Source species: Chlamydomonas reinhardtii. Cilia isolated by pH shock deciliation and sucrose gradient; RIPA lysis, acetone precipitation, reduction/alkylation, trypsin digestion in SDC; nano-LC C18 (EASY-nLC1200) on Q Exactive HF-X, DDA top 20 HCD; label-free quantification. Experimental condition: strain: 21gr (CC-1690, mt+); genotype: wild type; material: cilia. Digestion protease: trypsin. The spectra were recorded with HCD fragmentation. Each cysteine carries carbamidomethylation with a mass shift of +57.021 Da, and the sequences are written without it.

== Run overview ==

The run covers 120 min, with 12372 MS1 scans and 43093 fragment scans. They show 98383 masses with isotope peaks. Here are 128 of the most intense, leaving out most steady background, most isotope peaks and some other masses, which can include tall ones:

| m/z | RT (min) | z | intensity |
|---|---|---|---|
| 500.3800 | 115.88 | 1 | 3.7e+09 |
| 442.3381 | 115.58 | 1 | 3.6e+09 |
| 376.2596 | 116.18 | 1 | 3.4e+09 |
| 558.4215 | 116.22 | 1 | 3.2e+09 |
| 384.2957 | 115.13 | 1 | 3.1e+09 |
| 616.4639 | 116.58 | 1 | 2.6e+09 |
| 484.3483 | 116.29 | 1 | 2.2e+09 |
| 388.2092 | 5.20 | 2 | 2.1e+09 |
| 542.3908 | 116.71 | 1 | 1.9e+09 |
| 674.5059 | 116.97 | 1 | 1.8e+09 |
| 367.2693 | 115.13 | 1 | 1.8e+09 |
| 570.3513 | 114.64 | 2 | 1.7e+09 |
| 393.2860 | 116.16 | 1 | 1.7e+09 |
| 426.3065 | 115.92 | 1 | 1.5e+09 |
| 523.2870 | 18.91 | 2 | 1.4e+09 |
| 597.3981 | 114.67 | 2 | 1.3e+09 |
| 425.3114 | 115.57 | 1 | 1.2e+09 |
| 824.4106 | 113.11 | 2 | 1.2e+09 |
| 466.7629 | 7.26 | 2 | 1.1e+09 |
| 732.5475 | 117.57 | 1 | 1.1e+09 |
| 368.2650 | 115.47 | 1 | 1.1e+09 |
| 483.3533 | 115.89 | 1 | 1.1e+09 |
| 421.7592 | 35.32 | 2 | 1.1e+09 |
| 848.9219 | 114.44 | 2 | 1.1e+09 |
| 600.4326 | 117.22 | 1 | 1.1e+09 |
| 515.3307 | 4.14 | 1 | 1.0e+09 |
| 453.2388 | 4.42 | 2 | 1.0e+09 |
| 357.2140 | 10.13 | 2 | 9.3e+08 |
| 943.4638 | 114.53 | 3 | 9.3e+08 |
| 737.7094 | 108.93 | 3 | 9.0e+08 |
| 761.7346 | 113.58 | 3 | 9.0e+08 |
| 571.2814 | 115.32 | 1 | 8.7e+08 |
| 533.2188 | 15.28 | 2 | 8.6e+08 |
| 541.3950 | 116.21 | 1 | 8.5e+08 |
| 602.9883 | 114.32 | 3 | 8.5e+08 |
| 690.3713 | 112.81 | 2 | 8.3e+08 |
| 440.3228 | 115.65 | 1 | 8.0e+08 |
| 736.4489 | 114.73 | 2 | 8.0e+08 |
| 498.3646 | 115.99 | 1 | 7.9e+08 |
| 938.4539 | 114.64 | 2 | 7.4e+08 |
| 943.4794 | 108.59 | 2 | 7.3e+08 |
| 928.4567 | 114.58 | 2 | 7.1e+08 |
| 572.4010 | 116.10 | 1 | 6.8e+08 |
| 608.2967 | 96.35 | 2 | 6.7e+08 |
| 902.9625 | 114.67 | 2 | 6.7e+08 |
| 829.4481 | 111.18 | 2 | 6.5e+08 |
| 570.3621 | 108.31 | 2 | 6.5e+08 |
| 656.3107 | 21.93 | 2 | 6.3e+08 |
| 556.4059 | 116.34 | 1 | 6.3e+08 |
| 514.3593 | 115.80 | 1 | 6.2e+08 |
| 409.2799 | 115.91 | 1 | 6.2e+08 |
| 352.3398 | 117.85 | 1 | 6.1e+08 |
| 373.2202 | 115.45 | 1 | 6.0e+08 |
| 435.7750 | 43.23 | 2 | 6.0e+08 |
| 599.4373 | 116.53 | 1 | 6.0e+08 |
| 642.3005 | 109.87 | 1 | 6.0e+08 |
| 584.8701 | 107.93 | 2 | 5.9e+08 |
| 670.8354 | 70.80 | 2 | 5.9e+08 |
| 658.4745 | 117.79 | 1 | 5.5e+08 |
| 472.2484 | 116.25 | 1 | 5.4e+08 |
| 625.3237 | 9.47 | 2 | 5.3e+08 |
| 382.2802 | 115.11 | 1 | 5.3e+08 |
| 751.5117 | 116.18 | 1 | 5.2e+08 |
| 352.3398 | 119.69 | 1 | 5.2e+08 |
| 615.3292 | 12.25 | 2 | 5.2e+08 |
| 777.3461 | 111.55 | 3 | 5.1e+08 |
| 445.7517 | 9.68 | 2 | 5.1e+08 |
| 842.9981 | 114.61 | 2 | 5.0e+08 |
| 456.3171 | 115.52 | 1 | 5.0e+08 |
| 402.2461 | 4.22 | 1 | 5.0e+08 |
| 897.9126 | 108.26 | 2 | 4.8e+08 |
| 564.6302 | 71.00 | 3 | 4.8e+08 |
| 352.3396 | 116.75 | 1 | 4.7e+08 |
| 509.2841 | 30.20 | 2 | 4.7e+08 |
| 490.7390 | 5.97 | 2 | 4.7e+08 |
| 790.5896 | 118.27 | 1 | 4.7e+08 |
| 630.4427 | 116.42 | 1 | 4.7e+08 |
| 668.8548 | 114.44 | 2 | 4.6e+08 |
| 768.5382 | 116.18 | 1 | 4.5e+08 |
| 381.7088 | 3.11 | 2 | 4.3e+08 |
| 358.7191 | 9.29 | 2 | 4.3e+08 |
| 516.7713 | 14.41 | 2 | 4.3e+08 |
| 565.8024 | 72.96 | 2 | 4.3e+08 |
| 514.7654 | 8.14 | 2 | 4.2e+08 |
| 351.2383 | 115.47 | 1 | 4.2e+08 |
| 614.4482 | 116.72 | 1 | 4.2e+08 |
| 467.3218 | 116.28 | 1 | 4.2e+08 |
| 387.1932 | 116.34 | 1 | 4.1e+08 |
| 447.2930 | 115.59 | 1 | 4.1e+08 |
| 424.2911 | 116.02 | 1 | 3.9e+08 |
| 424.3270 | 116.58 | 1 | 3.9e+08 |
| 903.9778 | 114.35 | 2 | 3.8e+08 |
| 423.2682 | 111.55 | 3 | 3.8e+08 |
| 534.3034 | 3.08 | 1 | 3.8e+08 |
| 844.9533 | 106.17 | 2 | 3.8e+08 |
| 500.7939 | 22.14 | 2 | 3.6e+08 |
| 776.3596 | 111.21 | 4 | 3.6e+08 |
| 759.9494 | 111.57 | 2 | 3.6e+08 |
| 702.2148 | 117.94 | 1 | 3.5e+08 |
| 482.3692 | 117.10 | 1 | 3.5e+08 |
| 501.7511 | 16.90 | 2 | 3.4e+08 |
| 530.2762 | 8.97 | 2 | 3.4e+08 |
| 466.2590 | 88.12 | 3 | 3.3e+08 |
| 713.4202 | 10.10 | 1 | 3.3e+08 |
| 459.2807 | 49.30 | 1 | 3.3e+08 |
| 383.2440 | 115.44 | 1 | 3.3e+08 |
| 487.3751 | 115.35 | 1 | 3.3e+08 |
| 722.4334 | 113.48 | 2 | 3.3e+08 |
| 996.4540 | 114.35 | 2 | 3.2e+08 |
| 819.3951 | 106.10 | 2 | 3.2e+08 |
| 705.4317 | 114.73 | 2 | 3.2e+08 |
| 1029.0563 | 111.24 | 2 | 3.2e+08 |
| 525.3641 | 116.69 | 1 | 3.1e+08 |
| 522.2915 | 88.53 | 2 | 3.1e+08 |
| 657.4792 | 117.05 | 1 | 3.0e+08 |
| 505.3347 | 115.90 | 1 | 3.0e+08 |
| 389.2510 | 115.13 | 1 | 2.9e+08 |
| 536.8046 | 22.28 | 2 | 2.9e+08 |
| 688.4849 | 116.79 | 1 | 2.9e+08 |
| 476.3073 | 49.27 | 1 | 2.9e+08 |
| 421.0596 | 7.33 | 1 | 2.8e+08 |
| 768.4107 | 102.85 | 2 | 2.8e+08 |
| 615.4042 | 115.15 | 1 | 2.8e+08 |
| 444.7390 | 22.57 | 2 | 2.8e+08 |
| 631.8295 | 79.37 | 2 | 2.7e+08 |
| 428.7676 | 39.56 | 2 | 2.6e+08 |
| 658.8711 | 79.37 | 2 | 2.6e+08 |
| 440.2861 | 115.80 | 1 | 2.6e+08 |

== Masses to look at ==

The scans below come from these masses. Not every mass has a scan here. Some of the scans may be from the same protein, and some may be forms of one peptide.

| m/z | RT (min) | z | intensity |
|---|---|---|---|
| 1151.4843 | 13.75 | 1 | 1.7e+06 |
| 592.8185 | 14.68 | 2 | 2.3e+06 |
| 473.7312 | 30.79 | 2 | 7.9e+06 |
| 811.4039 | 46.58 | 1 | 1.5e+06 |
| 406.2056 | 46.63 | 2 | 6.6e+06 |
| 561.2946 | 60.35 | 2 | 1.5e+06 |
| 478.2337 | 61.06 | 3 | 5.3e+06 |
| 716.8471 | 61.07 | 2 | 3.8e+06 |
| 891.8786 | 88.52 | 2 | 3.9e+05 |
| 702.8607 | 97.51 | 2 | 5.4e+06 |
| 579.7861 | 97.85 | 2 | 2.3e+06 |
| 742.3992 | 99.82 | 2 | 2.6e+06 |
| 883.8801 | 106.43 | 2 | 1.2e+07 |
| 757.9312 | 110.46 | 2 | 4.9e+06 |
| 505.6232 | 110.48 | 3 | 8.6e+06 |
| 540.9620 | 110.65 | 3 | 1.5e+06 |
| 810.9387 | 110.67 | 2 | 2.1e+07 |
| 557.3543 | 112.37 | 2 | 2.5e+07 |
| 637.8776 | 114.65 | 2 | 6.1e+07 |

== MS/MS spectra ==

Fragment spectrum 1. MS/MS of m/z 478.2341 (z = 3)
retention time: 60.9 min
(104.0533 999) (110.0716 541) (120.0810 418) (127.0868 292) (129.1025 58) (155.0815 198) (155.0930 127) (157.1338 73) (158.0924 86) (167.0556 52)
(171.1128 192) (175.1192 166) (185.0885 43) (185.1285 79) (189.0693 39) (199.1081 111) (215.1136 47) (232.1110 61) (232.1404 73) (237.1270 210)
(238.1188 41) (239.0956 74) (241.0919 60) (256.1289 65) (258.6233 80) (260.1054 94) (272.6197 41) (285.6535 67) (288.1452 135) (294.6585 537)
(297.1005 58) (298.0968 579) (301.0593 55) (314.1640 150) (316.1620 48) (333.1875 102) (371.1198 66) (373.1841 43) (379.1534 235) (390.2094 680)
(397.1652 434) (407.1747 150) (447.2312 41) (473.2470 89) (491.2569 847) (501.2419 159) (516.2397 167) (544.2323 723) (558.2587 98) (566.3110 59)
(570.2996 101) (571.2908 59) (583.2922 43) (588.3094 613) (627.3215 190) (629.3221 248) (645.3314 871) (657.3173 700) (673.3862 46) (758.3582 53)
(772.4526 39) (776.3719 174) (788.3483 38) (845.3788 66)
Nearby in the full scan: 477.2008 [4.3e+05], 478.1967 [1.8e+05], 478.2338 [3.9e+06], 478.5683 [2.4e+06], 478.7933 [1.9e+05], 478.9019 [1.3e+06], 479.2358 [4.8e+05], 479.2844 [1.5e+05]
ID: HCVFLMGPTGTGR
Estimated confidence: 0.99
Source protein: Dynein alpha chain, flagellar outer arm (ODA11, Q39610)
Ion assignments:
mz,ion
104.0533,imm M
110.0716,imm H
120.0810,imm F
127.0868,GP-CO internal
155.0815,GP internal
158.0924,y1-NH3
171.1128,PT-CO internal
175.1192,y1
189.0693,MG internal
199.1081,PT internal
215.1136,y2-NH3
232.1110,CV-CO internal
232.1404,y2
237.1270,y5-H2O++
238.1188,GPT-H2O internal
256.1289,GPT internal
260.1054,CV internal
272.6197,b4++
285.6535,y6-H2O++
294.6585,y6++
298.0968,b2
314.1640,y7-H2O++
316.1620,y3-NH3
333.1875,y3
373.1841,y4-NH3
379.1534,b3-H2O
390.2094,y4
397.1652,b3
407.1747,CVF internal
473.2470,y5-H2O
491.2569,y5
516.2397,a4
544.2323,b4
570.2996,y6-H2O
588.3094,y6
627.3215,y7-H2O
629.3221,a5
645.3314,y7
657.3173,b5
758.3582,y8-H2O
776.3719,y8
845.3788,b7

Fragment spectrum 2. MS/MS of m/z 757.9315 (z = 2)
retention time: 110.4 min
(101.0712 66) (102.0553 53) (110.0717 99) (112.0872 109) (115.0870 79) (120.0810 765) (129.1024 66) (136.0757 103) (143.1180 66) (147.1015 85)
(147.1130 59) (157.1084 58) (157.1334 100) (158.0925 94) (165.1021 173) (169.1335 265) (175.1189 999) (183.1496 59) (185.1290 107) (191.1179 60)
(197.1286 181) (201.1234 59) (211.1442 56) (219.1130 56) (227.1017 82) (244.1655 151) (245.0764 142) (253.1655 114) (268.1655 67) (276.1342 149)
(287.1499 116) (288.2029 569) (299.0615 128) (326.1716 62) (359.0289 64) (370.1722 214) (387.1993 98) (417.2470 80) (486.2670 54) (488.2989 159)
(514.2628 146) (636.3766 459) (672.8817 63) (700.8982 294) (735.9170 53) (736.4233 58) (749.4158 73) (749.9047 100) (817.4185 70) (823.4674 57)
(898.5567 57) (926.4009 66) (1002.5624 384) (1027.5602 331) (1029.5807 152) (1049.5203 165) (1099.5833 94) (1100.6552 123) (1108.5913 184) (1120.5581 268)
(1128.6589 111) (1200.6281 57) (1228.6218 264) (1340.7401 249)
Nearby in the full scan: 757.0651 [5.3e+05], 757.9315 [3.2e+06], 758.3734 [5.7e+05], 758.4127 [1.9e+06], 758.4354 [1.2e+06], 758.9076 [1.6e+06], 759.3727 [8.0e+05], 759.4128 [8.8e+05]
ID: ALFRPITVMVPDR
Estimated confidence: 0.99
Source protein: Dynein alpha chain, flagellar outer arm (ODA11, Q39610)
Ion assignments:
mz,ion
112.0872,imm R-NH3
120.0810,imm F
157.1084,y1-H2O
157.1334,a2
158.0925,y1-NH3
175.1189,y1
185.1290,b2
370.1722,y3-NH3
387.1993,y3
486.2670,y4
488.2989,b4
749.4158,precursor-NH3++
817.4185,y7
898.5567,b8
1027.5602,y9
1029.5807,b9
1128.6589,b10
1340.7401,b12
Likely co-fragmented peptide: DELRPIVFEEIR (2+, m/z 758.41): b2 245.0764, y2 288.2029, y3 417.2470, b4 514.2628, b7 823.4674, y8 1002.5624, b9 1099.5833, b10 1228.6218

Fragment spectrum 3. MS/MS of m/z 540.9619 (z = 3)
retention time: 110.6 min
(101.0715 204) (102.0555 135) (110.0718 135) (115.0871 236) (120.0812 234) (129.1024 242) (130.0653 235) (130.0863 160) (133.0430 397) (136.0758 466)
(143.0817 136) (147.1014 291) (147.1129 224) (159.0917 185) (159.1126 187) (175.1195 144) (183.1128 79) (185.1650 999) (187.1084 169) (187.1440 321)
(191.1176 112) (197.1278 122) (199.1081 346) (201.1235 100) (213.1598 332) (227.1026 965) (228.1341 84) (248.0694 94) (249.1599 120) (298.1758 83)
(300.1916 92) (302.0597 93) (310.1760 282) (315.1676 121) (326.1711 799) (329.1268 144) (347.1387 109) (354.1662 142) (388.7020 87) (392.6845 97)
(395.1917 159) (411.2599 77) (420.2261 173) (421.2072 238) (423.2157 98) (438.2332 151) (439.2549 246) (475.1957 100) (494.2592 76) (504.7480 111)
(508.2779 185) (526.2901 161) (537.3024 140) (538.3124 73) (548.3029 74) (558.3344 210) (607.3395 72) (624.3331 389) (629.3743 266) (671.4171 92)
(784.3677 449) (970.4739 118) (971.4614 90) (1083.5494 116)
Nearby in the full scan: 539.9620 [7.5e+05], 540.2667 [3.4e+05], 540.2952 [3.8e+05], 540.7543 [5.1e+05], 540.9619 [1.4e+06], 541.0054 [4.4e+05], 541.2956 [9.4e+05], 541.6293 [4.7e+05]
ID: LVPEVLSVCSVQYK
Estimated confidence: 0.99
Source protein: Dynein alpha chain, flagellar outer arm (ODA11, Q39610)
Ion assignments:
mz,ion
101.0715,imm Q
102.0555,imm E
129.1024,y1-H2O
130.0863,y1-NH3
133.0430,imm C(cam)
136.0758,imm Y
147.1129,y1
185.1650,a2
213.1598,b2
300.1916,VLS internal
310.1760,y2
315.1676,SVQ internal
326.1711,VPE internal
329.1268,SVC-H2O internal
347.1387,SVC internal
392.6845,y6++
411.2599,a4
420.2261,y3-H2O
421.2072,y3-NH3
438.2332,y3
439.2549,b4
475.1957,CSVQ internal
526.2901,PEVLS internal
537.3024,y4
624.3331,y5
784.3677,y6
970.4739,y8
1083.5494,y9

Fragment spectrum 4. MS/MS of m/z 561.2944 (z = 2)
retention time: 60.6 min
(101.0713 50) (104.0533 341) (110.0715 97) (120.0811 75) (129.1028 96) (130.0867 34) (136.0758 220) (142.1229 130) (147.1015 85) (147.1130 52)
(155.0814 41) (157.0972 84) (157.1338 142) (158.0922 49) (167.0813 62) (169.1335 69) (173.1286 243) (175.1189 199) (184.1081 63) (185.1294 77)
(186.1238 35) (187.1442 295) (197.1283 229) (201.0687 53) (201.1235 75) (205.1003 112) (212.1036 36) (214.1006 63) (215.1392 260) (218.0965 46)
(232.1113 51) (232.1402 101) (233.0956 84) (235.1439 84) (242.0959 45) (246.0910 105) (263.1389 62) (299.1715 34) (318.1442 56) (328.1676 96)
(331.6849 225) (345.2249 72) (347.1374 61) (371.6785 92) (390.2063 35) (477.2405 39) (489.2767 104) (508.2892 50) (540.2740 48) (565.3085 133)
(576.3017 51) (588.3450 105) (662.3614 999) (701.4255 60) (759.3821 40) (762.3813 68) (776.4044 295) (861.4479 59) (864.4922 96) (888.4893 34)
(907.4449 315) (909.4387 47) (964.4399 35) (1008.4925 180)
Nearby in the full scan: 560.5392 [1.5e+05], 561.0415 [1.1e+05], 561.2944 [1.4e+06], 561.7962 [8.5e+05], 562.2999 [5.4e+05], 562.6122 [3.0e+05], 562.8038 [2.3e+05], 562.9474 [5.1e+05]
ID: ITMNPGYIGR
Estimated confidence: 0.99
Source protein: Dynein alpha chain, flagellar outer arm (ODA11, Q39610)
Ion assignments:
mz,ion
104.0533,imm M
136.0758,imm Y
155.0814,PG internal
158.0922,y1-NH3
175.1189,y1
184.1081,NP-CO internal
187.1442,a2
197.1283,b2-H2O
205.1003,TM-CO internal
212.1036,NP internal
215.1392,b2
218.0965,MN-CO internal
232.1402,y2
233.0956,TM internal
246.0910,MN internal
318.1442,PGY internal
328.1676,b3-H2O
331.6849,y6++
345.2249,y3
347.1374,TMN internal
508.2892,y4
565.3085,y5
662.3614,y6
759.3821,y7-NH3
776.4044,y7
907.4449,y8
1008.4925,y9

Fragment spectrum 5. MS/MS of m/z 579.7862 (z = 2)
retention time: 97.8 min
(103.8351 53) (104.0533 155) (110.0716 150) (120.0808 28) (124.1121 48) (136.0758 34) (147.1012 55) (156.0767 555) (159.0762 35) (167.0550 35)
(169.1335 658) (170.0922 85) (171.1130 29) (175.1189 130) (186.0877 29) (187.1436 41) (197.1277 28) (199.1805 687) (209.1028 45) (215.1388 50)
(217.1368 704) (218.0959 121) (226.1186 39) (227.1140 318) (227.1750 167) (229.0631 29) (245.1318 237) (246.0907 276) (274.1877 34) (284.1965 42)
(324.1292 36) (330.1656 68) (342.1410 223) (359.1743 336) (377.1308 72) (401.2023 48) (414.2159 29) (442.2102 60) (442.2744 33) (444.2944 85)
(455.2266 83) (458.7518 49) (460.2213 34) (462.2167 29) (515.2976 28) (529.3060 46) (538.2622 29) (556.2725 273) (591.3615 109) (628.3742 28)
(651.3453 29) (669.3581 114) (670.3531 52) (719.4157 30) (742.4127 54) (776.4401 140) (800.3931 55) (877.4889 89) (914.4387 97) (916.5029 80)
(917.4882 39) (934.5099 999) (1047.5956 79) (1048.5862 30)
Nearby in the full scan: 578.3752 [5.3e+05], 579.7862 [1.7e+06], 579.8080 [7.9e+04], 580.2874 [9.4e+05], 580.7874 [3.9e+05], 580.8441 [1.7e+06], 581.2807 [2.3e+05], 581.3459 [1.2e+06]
ID: IMNMITIDAH
Estimated confidence: 0.99
Source protein: Dynein alpha chain, flagellar outer arm (ODA11, Q39610)
Ion assignments:
mz,ion
104.0533,imm M
110.0716,imm H
156.0767,y1
209.1028,y2-H2O
217.1368,a2
227.1140,y2
245.1318,b2
324.1292,y3-H2O
330.1656,TID internal
342.1410,y3
359.1743,b3
377.1308,MNM internal
401.2023,TIDA internal
455.2266,y4
460.2213,NMIT internal
538.2622,y5-H2O
556.2725,y5
651.3453,y6-H2O
669.3581,y6
800.3931,y7
914.4387,y8

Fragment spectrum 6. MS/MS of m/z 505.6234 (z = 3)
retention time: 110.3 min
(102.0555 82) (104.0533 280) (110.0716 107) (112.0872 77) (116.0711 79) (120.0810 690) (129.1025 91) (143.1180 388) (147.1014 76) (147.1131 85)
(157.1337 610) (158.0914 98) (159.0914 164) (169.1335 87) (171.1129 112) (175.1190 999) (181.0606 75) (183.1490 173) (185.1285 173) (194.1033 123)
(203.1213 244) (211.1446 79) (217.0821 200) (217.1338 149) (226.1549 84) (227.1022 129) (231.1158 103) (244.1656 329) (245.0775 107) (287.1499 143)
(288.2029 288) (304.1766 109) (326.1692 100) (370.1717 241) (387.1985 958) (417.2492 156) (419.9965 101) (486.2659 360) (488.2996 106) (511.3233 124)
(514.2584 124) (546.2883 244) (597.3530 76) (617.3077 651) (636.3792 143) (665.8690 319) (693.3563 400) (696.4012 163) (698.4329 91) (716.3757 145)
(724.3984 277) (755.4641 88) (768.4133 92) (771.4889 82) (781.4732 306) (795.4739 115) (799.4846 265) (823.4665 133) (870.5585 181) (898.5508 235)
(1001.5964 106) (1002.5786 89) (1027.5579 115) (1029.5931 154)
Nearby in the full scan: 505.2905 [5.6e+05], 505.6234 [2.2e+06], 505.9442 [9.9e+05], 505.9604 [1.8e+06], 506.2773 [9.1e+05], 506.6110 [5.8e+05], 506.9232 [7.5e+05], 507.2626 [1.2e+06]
The same neutral mass as scan 2, at another charge and at about the same time. Shared peaks include that scan's b2, b4, b8, b9, y1, y3, y4 and y9.
ID: ALFRPITVMVPDR
Estimated confidence: 0.99
Source protein: Dynein alpha chain, flagellar outer arm (ODA11, Q39610)
Ion assignments:
mz,ion
104.0533,imm M
112.0872,imm R-NH3
120.0810,imm F
157.1337,a2
158.0914,y1-NH3
175.1190,y1
183.1490,PI-CO internal
185.1285,b2
194.1033,y3++
203.1213,VM-CO internal
211.1446,PI internal
231.1158,VM internal
304.1766,FR internal
370.1717,y3-NH3
387.1985,y3
486.2659,y4
488.2996,b4
617.3077,y5
665.8690,y11++
698.4329,b6
716.3757,y6
771.4889,a7
781.4732,b7-H2O
799.4846,b7
870.5585,a8
898.5508,b8
1001.5964,a9
1027.5579,y9
1029.5931,b9

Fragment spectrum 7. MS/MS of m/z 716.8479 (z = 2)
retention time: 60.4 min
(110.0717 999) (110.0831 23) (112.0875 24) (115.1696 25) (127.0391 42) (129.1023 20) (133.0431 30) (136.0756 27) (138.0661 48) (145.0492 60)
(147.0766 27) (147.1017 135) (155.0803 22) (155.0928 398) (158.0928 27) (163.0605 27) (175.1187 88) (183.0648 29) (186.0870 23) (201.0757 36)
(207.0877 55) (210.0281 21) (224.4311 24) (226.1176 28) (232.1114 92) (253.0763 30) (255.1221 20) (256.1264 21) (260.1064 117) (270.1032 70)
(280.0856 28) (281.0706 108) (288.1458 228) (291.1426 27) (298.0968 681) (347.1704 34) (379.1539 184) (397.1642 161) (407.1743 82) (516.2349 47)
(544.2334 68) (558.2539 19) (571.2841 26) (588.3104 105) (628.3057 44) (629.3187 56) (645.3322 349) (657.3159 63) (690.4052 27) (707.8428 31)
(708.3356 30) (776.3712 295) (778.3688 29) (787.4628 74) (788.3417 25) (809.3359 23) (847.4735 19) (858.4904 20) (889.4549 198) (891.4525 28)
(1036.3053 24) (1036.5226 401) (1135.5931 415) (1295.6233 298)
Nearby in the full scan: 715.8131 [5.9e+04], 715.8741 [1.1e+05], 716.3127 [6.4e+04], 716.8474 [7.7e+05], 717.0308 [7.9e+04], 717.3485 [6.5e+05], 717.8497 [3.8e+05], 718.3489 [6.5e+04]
The same neutral mass as scan 1, in a different charge state and at about the same time. Shared peaks include scan 1's b2, b3, b4, b5, y1, y6, y7 and y8.
ID: HCVFLMGPTGTGR
Estimated confidence: 0.99
Source protein: Dynein alpha chain, flagellar outer arm (ODA11, Q39610)
Ion assignments:
mz,ion
110.0717,imm H
112.0875,imm R-NH3
133.0431,imm C(cam)
155.0803,GP internal
158.0928,y1-NH3
175.1187,y1
232.1114,CV-CO internal
260.1064,CV internal
270.1032,a2
280.0856,b2-H2O
298.0968,b2
379.1539,b3-H2O
397.1642,b3
407.1743,CVF internal
516.2349,a4
544.2334,b4
571.2841,y6-NH3
588.3104,y6
628.3057,y7-NH3
629.3187,a5
645.3322,y7
657.3159,b5
707.8428,precursor-H2O++
708.3356,precursor-NH3++
776.3712,y8
889.4549,y9
1036.5226,y10
1135.5931,y11
1295.6233,y12

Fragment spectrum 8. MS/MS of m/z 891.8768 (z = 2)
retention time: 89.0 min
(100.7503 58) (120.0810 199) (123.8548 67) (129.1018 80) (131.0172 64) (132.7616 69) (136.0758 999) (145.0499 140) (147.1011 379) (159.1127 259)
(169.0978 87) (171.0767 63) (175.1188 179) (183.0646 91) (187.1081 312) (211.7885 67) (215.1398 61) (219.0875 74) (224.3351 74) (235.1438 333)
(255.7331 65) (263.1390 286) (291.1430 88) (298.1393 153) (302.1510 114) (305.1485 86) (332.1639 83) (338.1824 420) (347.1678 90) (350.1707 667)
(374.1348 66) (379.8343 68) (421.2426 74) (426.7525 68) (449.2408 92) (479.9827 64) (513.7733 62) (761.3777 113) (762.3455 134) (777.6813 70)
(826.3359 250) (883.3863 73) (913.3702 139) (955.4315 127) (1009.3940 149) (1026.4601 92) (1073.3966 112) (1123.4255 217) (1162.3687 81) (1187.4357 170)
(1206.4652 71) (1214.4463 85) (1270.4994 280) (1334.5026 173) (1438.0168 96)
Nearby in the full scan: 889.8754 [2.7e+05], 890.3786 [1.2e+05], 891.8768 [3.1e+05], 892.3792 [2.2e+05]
ID: SVYVFNCSPEM(+15.99)DYR
Estimated confidence: 0.99
Source protein: Dynein alpha chain, flagellar outer arm (ODA11, Q39610)
Ion assignments:
mz,ion
120.0810,imm F
136.0758,imm Y
159.1127,a2
169.0978,b2-H2O
175.1188,y1
187.1081,b2
235.1438,VY-CO internal
263.1390,VY internal
332.1639,b3-H2O
338.1824,y2
350.1707,b3
374.1348,PEM(+15.99) internal
421.2426,a4
449.2408,b4
762.3455,y6-CH4SO
826.3359,y6
913.3702,y7
1073.3966,y8
1187.4357,y9
1334.5026,y10

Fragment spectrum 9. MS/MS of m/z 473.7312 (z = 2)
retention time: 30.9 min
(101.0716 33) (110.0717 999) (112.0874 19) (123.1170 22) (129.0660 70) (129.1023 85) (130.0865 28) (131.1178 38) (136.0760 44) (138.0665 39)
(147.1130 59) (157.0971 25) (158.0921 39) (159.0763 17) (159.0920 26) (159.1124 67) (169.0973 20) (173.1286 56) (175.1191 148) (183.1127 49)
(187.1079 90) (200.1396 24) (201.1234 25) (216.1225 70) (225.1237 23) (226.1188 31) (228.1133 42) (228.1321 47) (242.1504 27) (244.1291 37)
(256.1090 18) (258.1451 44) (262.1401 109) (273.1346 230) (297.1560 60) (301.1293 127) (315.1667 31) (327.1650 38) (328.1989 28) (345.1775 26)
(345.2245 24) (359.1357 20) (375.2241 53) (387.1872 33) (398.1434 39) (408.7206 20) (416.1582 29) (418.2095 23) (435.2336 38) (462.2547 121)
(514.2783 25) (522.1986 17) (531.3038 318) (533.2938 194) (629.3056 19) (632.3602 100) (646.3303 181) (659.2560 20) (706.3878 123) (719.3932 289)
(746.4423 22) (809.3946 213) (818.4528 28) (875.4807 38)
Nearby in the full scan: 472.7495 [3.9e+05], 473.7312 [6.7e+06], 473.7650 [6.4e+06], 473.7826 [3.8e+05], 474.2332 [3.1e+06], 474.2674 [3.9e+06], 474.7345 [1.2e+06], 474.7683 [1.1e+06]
ID: HYDWGLR
Estimated confidence: 0.99
Source protein: Dynein alpha chain, flagellar outer arm (ODA11, Q39610) (or a close relative)
Ion assignments:
mz,ion
110.0717,imm H
112.0874,imm R-NH3
136.0760,imm Y
158.0921,y1-NH3
159.0920,imm W
175.1191,y1
273.1346,a2
301.1293,b2
328.1989,y3-NH3
345.2245,y3
359.1357,DWG internal
398.1434,b3-H2O
416.1582,b3
514.2783,y4-NH3
522.1986,YDWG internal
531.3038,y4
629.3056,y5-NH3
646.3303,y5
659.2560,b5
809.3946,y6
Likely co-fragmented peptide: AGVSVASLDK (2+, m/z 473.76): b2 129.0660, y1 147.1130, b3 228.1321, y2 262.1401, b4 315.1667, y3 375.2241, y4 462.2547, y5 533.2938, y6 632.3602, y7 719.3932, y9 875.4807

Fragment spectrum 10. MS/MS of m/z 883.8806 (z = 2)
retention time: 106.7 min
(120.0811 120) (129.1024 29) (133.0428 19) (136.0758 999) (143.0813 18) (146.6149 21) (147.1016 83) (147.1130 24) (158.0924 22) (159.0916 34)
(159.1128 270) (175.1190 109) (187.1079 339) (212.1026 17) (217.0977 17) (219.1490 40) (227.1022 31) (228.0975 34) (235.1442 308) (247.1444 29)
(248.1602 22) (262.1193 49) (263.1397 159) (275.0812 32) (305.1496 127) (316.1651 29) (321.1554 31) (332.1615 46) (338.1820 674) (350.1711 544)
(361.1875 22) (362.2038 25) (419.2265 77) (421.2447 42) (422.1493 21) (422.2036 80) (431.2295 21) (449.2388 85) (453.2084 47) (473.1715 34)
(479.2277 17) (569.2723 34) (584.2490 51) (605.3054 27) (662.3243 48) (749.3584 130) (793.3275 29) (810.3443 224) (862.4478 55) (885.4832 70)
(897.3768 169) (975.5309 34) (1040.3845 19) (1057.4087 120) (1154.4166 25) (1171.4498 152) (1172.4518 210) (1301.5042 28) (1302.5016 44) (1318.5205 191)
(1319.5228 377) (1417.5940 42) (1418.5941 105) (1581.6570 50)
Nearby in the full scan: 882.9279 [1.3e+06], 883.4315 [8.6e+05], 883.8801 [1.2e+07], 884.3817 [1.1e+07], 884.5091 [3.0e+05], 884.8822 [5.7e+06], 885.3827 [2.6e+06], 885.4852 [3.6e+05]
Against scan 8, this peptide measures about 15.99 Da lighter. Shared peaks include that scan's b2, b3, b4, y1 and y2. Shifted by that mass: that scan's y6 to 810.3443, y7 to 897.3768, y8 to 1057.4087, y9 to 1171.4498, y10 to 1318.5205.
ID: SVYVFNCSPEMDYR
Estimated confidence: 0.99
Source protein: Dynein alpha chain, flagellar outer arm (ODA11, Q39610)
Ion assignments:
mz,ion
120.0811,imm F
133.0428,imm C(cam)
136.0758,imm Y
158.0924,y1-NH3
159.1128,a2
175.1190,y1
187.1079,b2
219.1490,VF-CO internal
227.1022,PE internal
235.1442,VY-CO internal
247.1444,VF internal
262.1193,FN internal
263.1397,VY internal
275.0812,NC internal
321.1554,y2-NH3
332.1615,b3-H2O
338.1820,y2
350.1711,b3
361.1875,VFN internal
421.2447,a4
422.1493,FNC internal
431.2295,b4-H2O
449.2388,b4
453.2084,y3
473.1715,PEMD internal
584.2490,y4
810.3443,y6
897.3768,y7
1040.3845,y8-NH3
1057.4087,y8
1154.4166,y9-NH3
1171.4498,y9
1172.4518,y9 M+1
1318.5205,y10
1417.5940,y11

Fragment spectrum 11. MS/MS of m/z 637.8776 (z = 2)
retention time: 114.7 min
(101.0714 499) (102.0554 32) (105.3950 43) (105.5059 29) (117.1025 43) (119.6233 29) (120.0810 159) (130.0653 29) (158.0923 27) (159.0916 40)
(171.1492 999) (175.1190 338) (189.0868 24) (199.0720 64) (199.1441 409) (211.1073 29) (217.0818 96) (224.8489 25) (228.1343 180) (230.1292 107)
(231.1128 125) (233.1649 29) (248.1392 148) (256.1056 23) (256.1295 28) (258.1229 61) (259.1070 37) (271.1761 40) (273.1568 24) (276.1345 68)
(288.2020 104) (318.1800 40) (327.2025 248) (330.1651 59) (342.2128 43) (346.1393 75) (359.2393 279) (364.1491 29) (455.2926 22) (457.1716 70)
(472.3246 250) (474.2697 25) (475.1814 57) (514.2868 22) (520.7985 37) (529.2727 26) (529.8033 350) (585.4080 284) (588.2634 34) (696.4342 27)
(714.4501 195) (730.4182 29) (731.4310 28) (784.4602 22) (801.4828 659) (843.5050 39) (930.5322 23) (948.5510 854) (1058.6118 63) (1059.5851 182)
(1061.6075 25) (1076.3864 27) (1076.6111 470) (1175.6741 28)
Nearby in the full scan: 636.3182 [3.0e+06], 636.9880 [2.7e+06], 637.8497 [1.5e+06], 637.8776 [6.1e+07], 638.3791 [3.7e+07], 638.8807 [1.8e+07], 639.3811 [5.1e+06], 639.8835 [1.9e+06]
ID: VVQFSELLAIR
Estimated confidence: 0.99
Source protein: Dynein alpha chain, flagellar outer arm (ODA11, Q39610)
Ion assignments:
mz,ion
101.0714,imm Q
102.0554,imm E
120.0810,imm F
158.0923,y1-NH3
171.1492,a2
175.1190,y1
189.0868,SE-CO internal
199.0720,SE-H2O internal
199.1441,b2
217.0818,SE internal
228.1343,VQ internal
248.1392,QF-CO internal
271.1761,y2-NH3
276.1345,QF internal
288.2020,y2
327.2025,b3
330.1651,SEL internal
342.2128,y3-NH3
346.1393,FSE-H2O internal
359.2393,y3
364.1491,FSE internal
455.2926,y4-NH3
472.3246,y4
474.2697,b4
529.8033,y9-H2O++
585.4080,y5
696.4342,y6-H2O
714.4501,y6
784.4602,y7-NH3
801.4828,y7
930.5322,y8-H2O
948.5510,y8
1059.5851,y9-NH3
1076.6111,y9
1175.6741,y10

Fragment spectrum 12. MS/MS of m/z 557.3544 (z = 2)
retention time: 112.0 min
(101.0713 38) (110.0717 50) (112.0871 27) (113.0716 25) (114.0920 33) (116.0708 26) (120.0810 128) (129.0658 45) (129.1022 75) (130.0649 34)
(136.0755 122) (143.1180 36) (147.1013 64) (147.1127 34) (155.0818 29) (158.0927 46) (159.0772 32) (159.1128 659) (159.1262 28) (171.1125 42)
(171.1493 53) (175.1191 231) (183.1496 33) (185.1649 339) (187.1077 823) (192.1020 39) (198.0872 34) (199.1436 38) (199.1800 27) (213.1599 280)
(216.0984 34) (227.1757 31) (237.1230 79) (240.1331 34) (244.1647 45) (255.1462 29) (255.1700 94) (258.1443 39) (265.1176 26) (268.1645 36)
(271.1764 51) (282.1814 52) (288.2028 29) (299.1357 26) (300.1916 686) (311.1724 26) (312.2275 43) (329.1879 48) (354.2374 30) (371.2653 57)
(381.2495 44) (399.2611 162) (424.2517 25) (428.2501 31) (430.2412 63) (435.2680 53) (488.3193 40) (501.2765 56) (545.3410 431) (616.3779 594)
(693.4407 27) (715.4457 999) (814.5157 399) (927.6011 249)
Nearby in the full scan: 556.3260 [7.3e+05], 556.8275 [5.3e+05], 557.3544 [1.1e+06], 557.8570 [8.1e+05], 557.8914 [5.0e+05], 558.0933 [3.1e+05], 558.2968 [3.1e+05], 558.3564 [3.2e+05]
ID: SVLVVAGSLLR
Estimated confidence: 0.99
Source protein: Dynein alpha chain, flagellar outer arm (ODA11, Q39610)
Ion assignments:
mz,ion
101.0713,AG-CO internal
112.0871,imm R-NH3
129.0658,AG internal
143.1180,VA-CO internal
158.0927,y1-NH3
159.1128,a2
171.1125,VA internal
171.1493,VV-CO internal
175.1191,y1
185.1649,VL-CO internal
187.1077,b2
198.0872,AGS-H2O internal
199.1436,VV internal
199.1800,LL-CO internal
213.1599,VL internal
216.0984,AGS internal
227.1757,LL internal
240.1331,GSL-H2O internal
258.1443,GSL internal
271.1764,y2-NH3
282.1814,b3-H2O
288.2028,y2
300.1916,b3
312.2275,VLV internal
371.2653,a4
381.2495,b4-H2O
399.2611,b4
488.3193,y4
545.3410,y5
616.3779,y6
715.4457,y7
814.5157,y8
927.6011,y9

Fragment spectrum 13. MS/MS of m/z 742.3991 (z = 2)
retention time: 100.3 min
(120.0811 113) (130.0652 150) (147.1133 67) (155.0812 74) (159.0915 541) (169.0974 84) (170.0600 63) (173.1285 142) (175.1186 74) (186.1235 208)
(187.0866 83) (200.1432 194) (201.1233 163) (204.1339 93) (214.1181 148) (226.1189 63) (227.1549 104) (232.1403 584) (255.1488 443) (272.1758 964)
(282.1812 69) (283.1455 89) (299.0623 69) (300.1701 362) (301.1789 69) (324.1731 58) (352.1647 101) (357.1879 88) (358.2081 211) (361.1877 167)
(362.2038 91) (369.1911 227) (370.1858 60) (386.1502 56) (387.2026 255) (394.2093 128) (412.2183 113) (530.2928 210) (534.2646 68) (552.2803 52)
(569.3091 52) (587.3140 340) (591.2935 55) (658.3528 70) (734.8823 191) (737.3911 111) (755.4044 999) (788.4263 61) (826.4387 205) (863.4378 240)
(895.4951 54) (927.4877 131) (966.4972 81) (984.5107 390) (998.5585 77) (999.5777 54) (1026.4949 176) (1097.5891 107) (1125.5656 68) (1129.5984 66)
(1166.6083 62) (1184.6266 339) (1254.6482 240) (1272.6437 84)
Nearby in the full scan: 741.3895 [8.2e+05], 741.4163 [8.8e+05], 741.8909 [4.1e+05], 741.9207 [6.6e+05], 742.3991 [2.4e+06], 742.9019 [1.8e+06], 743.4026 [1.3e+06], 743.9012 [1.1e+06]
ID: WLSLGTAPAGPAGTGK
Estimated confidence: 0.99
Source protein: Dynein alpha chain, flagellar outer arm (ODA11, Q39610)
Ion assignments:
mz,ion
147.1133,y1
155.0812,GP internal
159.0915,imm W
169.0974,AP internal
173.1285,LS-CO internal
186.1235,y2-H2O
201.1233,LS internal
204.1339,y2
226.1189,PAG internal
272.1758,a2
300.1701,b2
362.2038,y4
369.1911,b3-H2O
387.2026,b3
394.2093,PAGPA internal
530.2928,y6
569.3091,y7-H2O
587.3140,y7
658.3528,b6
737.3911,y9-H2O
755.4044,y9
826.4387,b8
927.4877,y11
966.4972,y12-H2O
984.5107,y12
1097.5891,y13
1166.6083,y14-H2O
1184.6266,y14

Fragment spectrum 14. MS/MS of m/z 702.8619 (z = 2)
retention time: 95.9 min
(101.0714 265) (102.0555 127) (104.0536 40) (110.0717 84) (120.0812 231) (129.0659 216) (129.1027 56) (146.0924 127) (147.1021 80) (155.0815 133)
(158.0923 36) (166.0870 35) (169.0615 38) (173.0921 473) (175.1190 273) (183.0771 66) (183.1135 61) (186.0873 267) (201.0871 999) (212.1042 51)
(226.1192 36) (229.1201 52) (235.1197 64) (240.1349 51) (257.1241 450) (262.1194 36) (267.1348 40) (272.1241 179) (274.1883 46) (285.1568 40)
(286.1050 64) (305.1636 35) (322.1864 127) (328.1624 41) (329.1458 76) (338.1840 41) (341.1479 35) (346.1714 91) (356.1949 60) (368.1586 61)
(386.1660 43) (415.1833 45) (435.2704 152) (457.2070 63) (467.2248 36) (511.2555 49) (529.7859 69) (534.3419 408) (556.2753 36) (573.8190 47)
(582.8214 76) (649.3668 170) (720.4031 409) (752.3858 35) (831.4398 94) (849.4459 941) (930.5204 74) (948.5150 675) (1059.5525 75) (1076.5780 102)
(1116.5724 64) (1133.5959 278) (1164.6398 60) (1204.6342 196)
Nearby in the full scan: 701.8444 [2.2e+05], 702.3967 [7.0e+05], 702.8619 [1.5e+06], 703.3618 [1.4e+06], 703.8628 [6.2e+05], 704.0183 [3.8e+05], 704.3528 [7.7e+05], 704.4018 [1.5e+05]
ID: AEAGQVEADVLFR
Estimated confidence: 0.99
Source protein: Dynein alpha chain, flagellar outer arm (ODA11, Q39610)
Ion assignments:
mz,ion
101.0714,imm Q
102.0555,imm E
120.0812,imm F
129.0659,AG internal
158.0923,y1-NH3
173.0921,a2
175.1190,y1
183.0771,b2-H2O
186.0873,GQ internal
201.0871,b2
229.1201,VE internal
257.1241,AGQ internal
272.1241,b3
285.1568,GQV internal
305.1636,y2-NH3
322.1864,y2
329.1458,b4
356.1949,AGQV internal
386.1660,EAGQ internal
415.1833,VEAD internal
435.2704,y3
457.2070,b5
529.7859,y9-H2O++
534.3419,y4
556.2753,b6
649.3668,y5
720.4031,y6
831.4398,y7-H2O
849.4459,y7
948.5150,y8
1059.5525,y9-NH3
1076.5780,y9
1116.5724,y10-NH3
1133.5959,y10
1204.6342,y11

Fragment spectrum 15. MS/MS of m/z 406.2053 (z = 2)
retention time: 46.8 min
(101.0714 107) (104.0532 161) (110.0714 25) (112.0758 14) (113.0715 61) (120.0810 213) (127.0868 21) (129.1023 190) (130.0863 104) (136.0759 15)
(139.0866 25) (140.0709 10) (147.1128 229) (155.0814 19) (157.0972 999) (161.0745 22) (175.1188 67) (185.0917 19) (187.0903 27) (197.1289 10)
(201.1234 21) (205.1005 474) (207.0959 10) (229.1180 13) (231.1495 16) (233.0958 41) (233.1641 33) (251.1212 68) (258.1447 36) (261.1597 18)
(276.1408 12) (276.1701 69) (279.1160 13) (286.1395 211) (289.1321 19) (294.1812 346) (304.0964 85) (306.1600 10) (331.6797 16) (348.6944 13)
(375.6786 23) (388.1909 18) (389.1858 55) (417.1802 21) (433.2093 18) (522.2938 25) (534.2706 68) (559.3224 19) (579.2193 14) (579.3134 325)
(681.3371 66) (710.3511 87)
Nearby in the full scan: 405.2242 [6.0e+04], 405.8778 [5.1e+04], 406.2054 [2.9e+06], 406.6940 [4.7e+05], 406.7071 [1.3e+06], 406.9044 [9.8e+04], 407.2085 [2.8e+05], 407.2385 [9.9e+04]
ID: TMGDIFK
Estimated confidence: 0.99
Source protein: Dynein alpha chain, flagellar outer arm (ODA11, Q39610)
Ion assignments:
mz,ion
104.0532,imm M
120.0810,imm F
129.1023,y1-H2O
130.0863,y1-NH3
147.1128,y1
201.1234,DI-CO internal
205.1005,a2
229.1180,DI internal
233.0958,b2
233.1641,IF-CO internal
261.1597,IF internal
276.1701,y2-H2O
286.1395,GDI internal
294.1812,y2
304.0964,MGD internal
417.1802,MGDI internal
433.2093,GDIF internal
522.2938,y4
579.3134,y5
710.3511,y6

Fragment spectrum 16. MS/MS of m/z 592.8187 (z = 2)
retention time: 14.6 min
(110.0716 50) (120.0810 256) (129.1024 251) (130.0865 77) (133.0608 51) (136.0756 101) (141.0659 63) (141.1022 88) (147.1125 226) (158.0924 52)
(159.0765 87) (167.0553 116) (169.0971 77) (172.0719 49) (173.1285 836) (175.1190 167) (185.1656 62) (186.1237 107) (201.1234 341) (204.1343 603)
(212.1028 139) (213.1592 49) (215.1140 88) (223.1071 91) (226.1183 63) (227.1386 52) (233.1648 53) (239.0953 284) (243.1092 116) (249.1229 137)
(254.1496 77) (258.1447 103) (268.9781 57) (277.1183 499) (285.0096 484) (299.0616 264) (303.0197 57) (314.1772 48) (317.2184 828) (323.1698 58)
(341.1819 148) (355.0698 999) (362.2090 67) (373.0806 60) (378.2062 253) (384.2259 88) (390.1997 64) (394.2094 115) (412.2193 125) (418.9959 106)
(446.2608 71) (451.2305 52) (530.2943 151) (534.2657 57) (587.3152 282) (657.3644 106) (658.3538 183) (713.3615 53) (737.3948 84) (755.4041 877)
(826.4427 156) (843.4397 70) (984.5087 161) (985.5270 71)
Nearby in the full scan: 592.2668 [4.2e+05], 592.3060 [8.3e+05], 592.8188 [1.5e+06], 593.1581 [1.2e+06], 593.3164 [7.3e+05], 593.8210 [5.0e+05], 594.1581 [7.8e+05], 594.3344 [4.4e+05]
Against scan 13, this peptide measures about 299.16 Da lighter. Shared peaks include scan 13's y1, y2, y6, y7, y9 and y12.
ID: SLGTAPAGPAGTGK
Estimated confidence: 0.99
Source protein: Dynein alpha chain, flagellar outer arm (ODA11, Q39610)
Ion assignments:
mz,ion
129.1024,y1-H2O
130.0865,y1-NH3
141.0659,GT-H2O internal
141.1022,AP-CO internal
147.1125,y1
159.0765,GT internal
169.0971,AP internal
173.1285,a2
186.1237,y2-H2O
201.1234,b2
204.1343,y2
226.1183,PAG internal
258.1447,b3
323.1698,PAGP internal
341.1819,b4-H2O
378.2062,y9++
394.2094,PAGPA internal
412.2193,b5-H2O
451.2305,PAGPAG internal
530.2943,y6
587.3152,y7
658.3538,y8
737.3948,y9-H2O
755.4041,y9
826.4427,y10
984.5087,y12

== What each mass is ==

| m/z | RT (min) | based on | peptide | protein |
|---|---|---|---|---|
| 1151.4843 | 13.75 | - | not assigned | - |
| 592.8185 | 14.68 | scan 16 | SLGTAPAGPAGTGK | ODA11 |
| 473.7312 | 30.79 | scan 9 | HYDWGLR | ODA11 (or a close relative) |
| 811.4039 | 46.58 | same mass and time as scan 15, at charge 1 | TMGDIFK | ODA11 |
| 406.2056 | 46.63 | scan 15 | TMGDIFK | ODA11 |
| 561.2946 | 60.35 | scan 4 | ITMNPGYIGR | ODA11 |
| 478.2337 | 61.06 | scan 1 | HCVFLMGPTGTGR | ODA11 |
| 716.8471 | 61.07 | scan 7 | HCVFLMGPTGTGR | ODA11 |
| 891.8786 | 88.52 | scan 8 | SVYVFNCSPEM(+15.99)DYR | ODA11 |
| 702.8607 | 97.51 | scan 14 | AEAGQVEADVLFR | ODA11 |
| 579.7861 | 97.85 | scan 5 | IMNMITIDAH | ODA11 |
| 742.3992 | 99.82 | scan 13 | WLSLGTAPAGPAGTGK | ODA11 |
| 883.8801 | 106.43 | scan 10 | SVYVFNCSPEMDYR | ODA11 |
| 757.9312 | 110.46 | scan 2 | ALFRPITVMVPDR | ODA11 |
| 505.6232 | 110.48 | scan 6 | ALFRPITVMVPDR | ODA11 |
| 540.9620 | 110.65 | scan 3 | LVPEVLSVCSVQYK | ODA11 |
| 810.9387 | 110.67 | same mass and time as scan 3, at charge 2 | LVPEVLSVCSVQYK | ODA11 |
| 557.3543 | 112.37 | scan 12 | SVLVVAGSLLR | ODA11 |
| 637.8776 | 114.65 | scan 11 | VVQFSELLAIR | ODA11 |

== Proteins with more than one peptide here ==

- Scans 1, 2, 3, 4, 5, 6, 7, 8, 9, 10, 11, 12, 13, 14, 15 and 16: 13 peptides of Dynein alpha chain, flagellar outer arm (ODA11, Q39610). These scans cover residues 1626-1635, 1707-1722, 1736-1756, 1773-1786, 1838-1847, 1856-1868, 1907-1913, 1917-1940 and 2002-2025 of its 4499 residues. 1 of the peptides could also come from a close relative.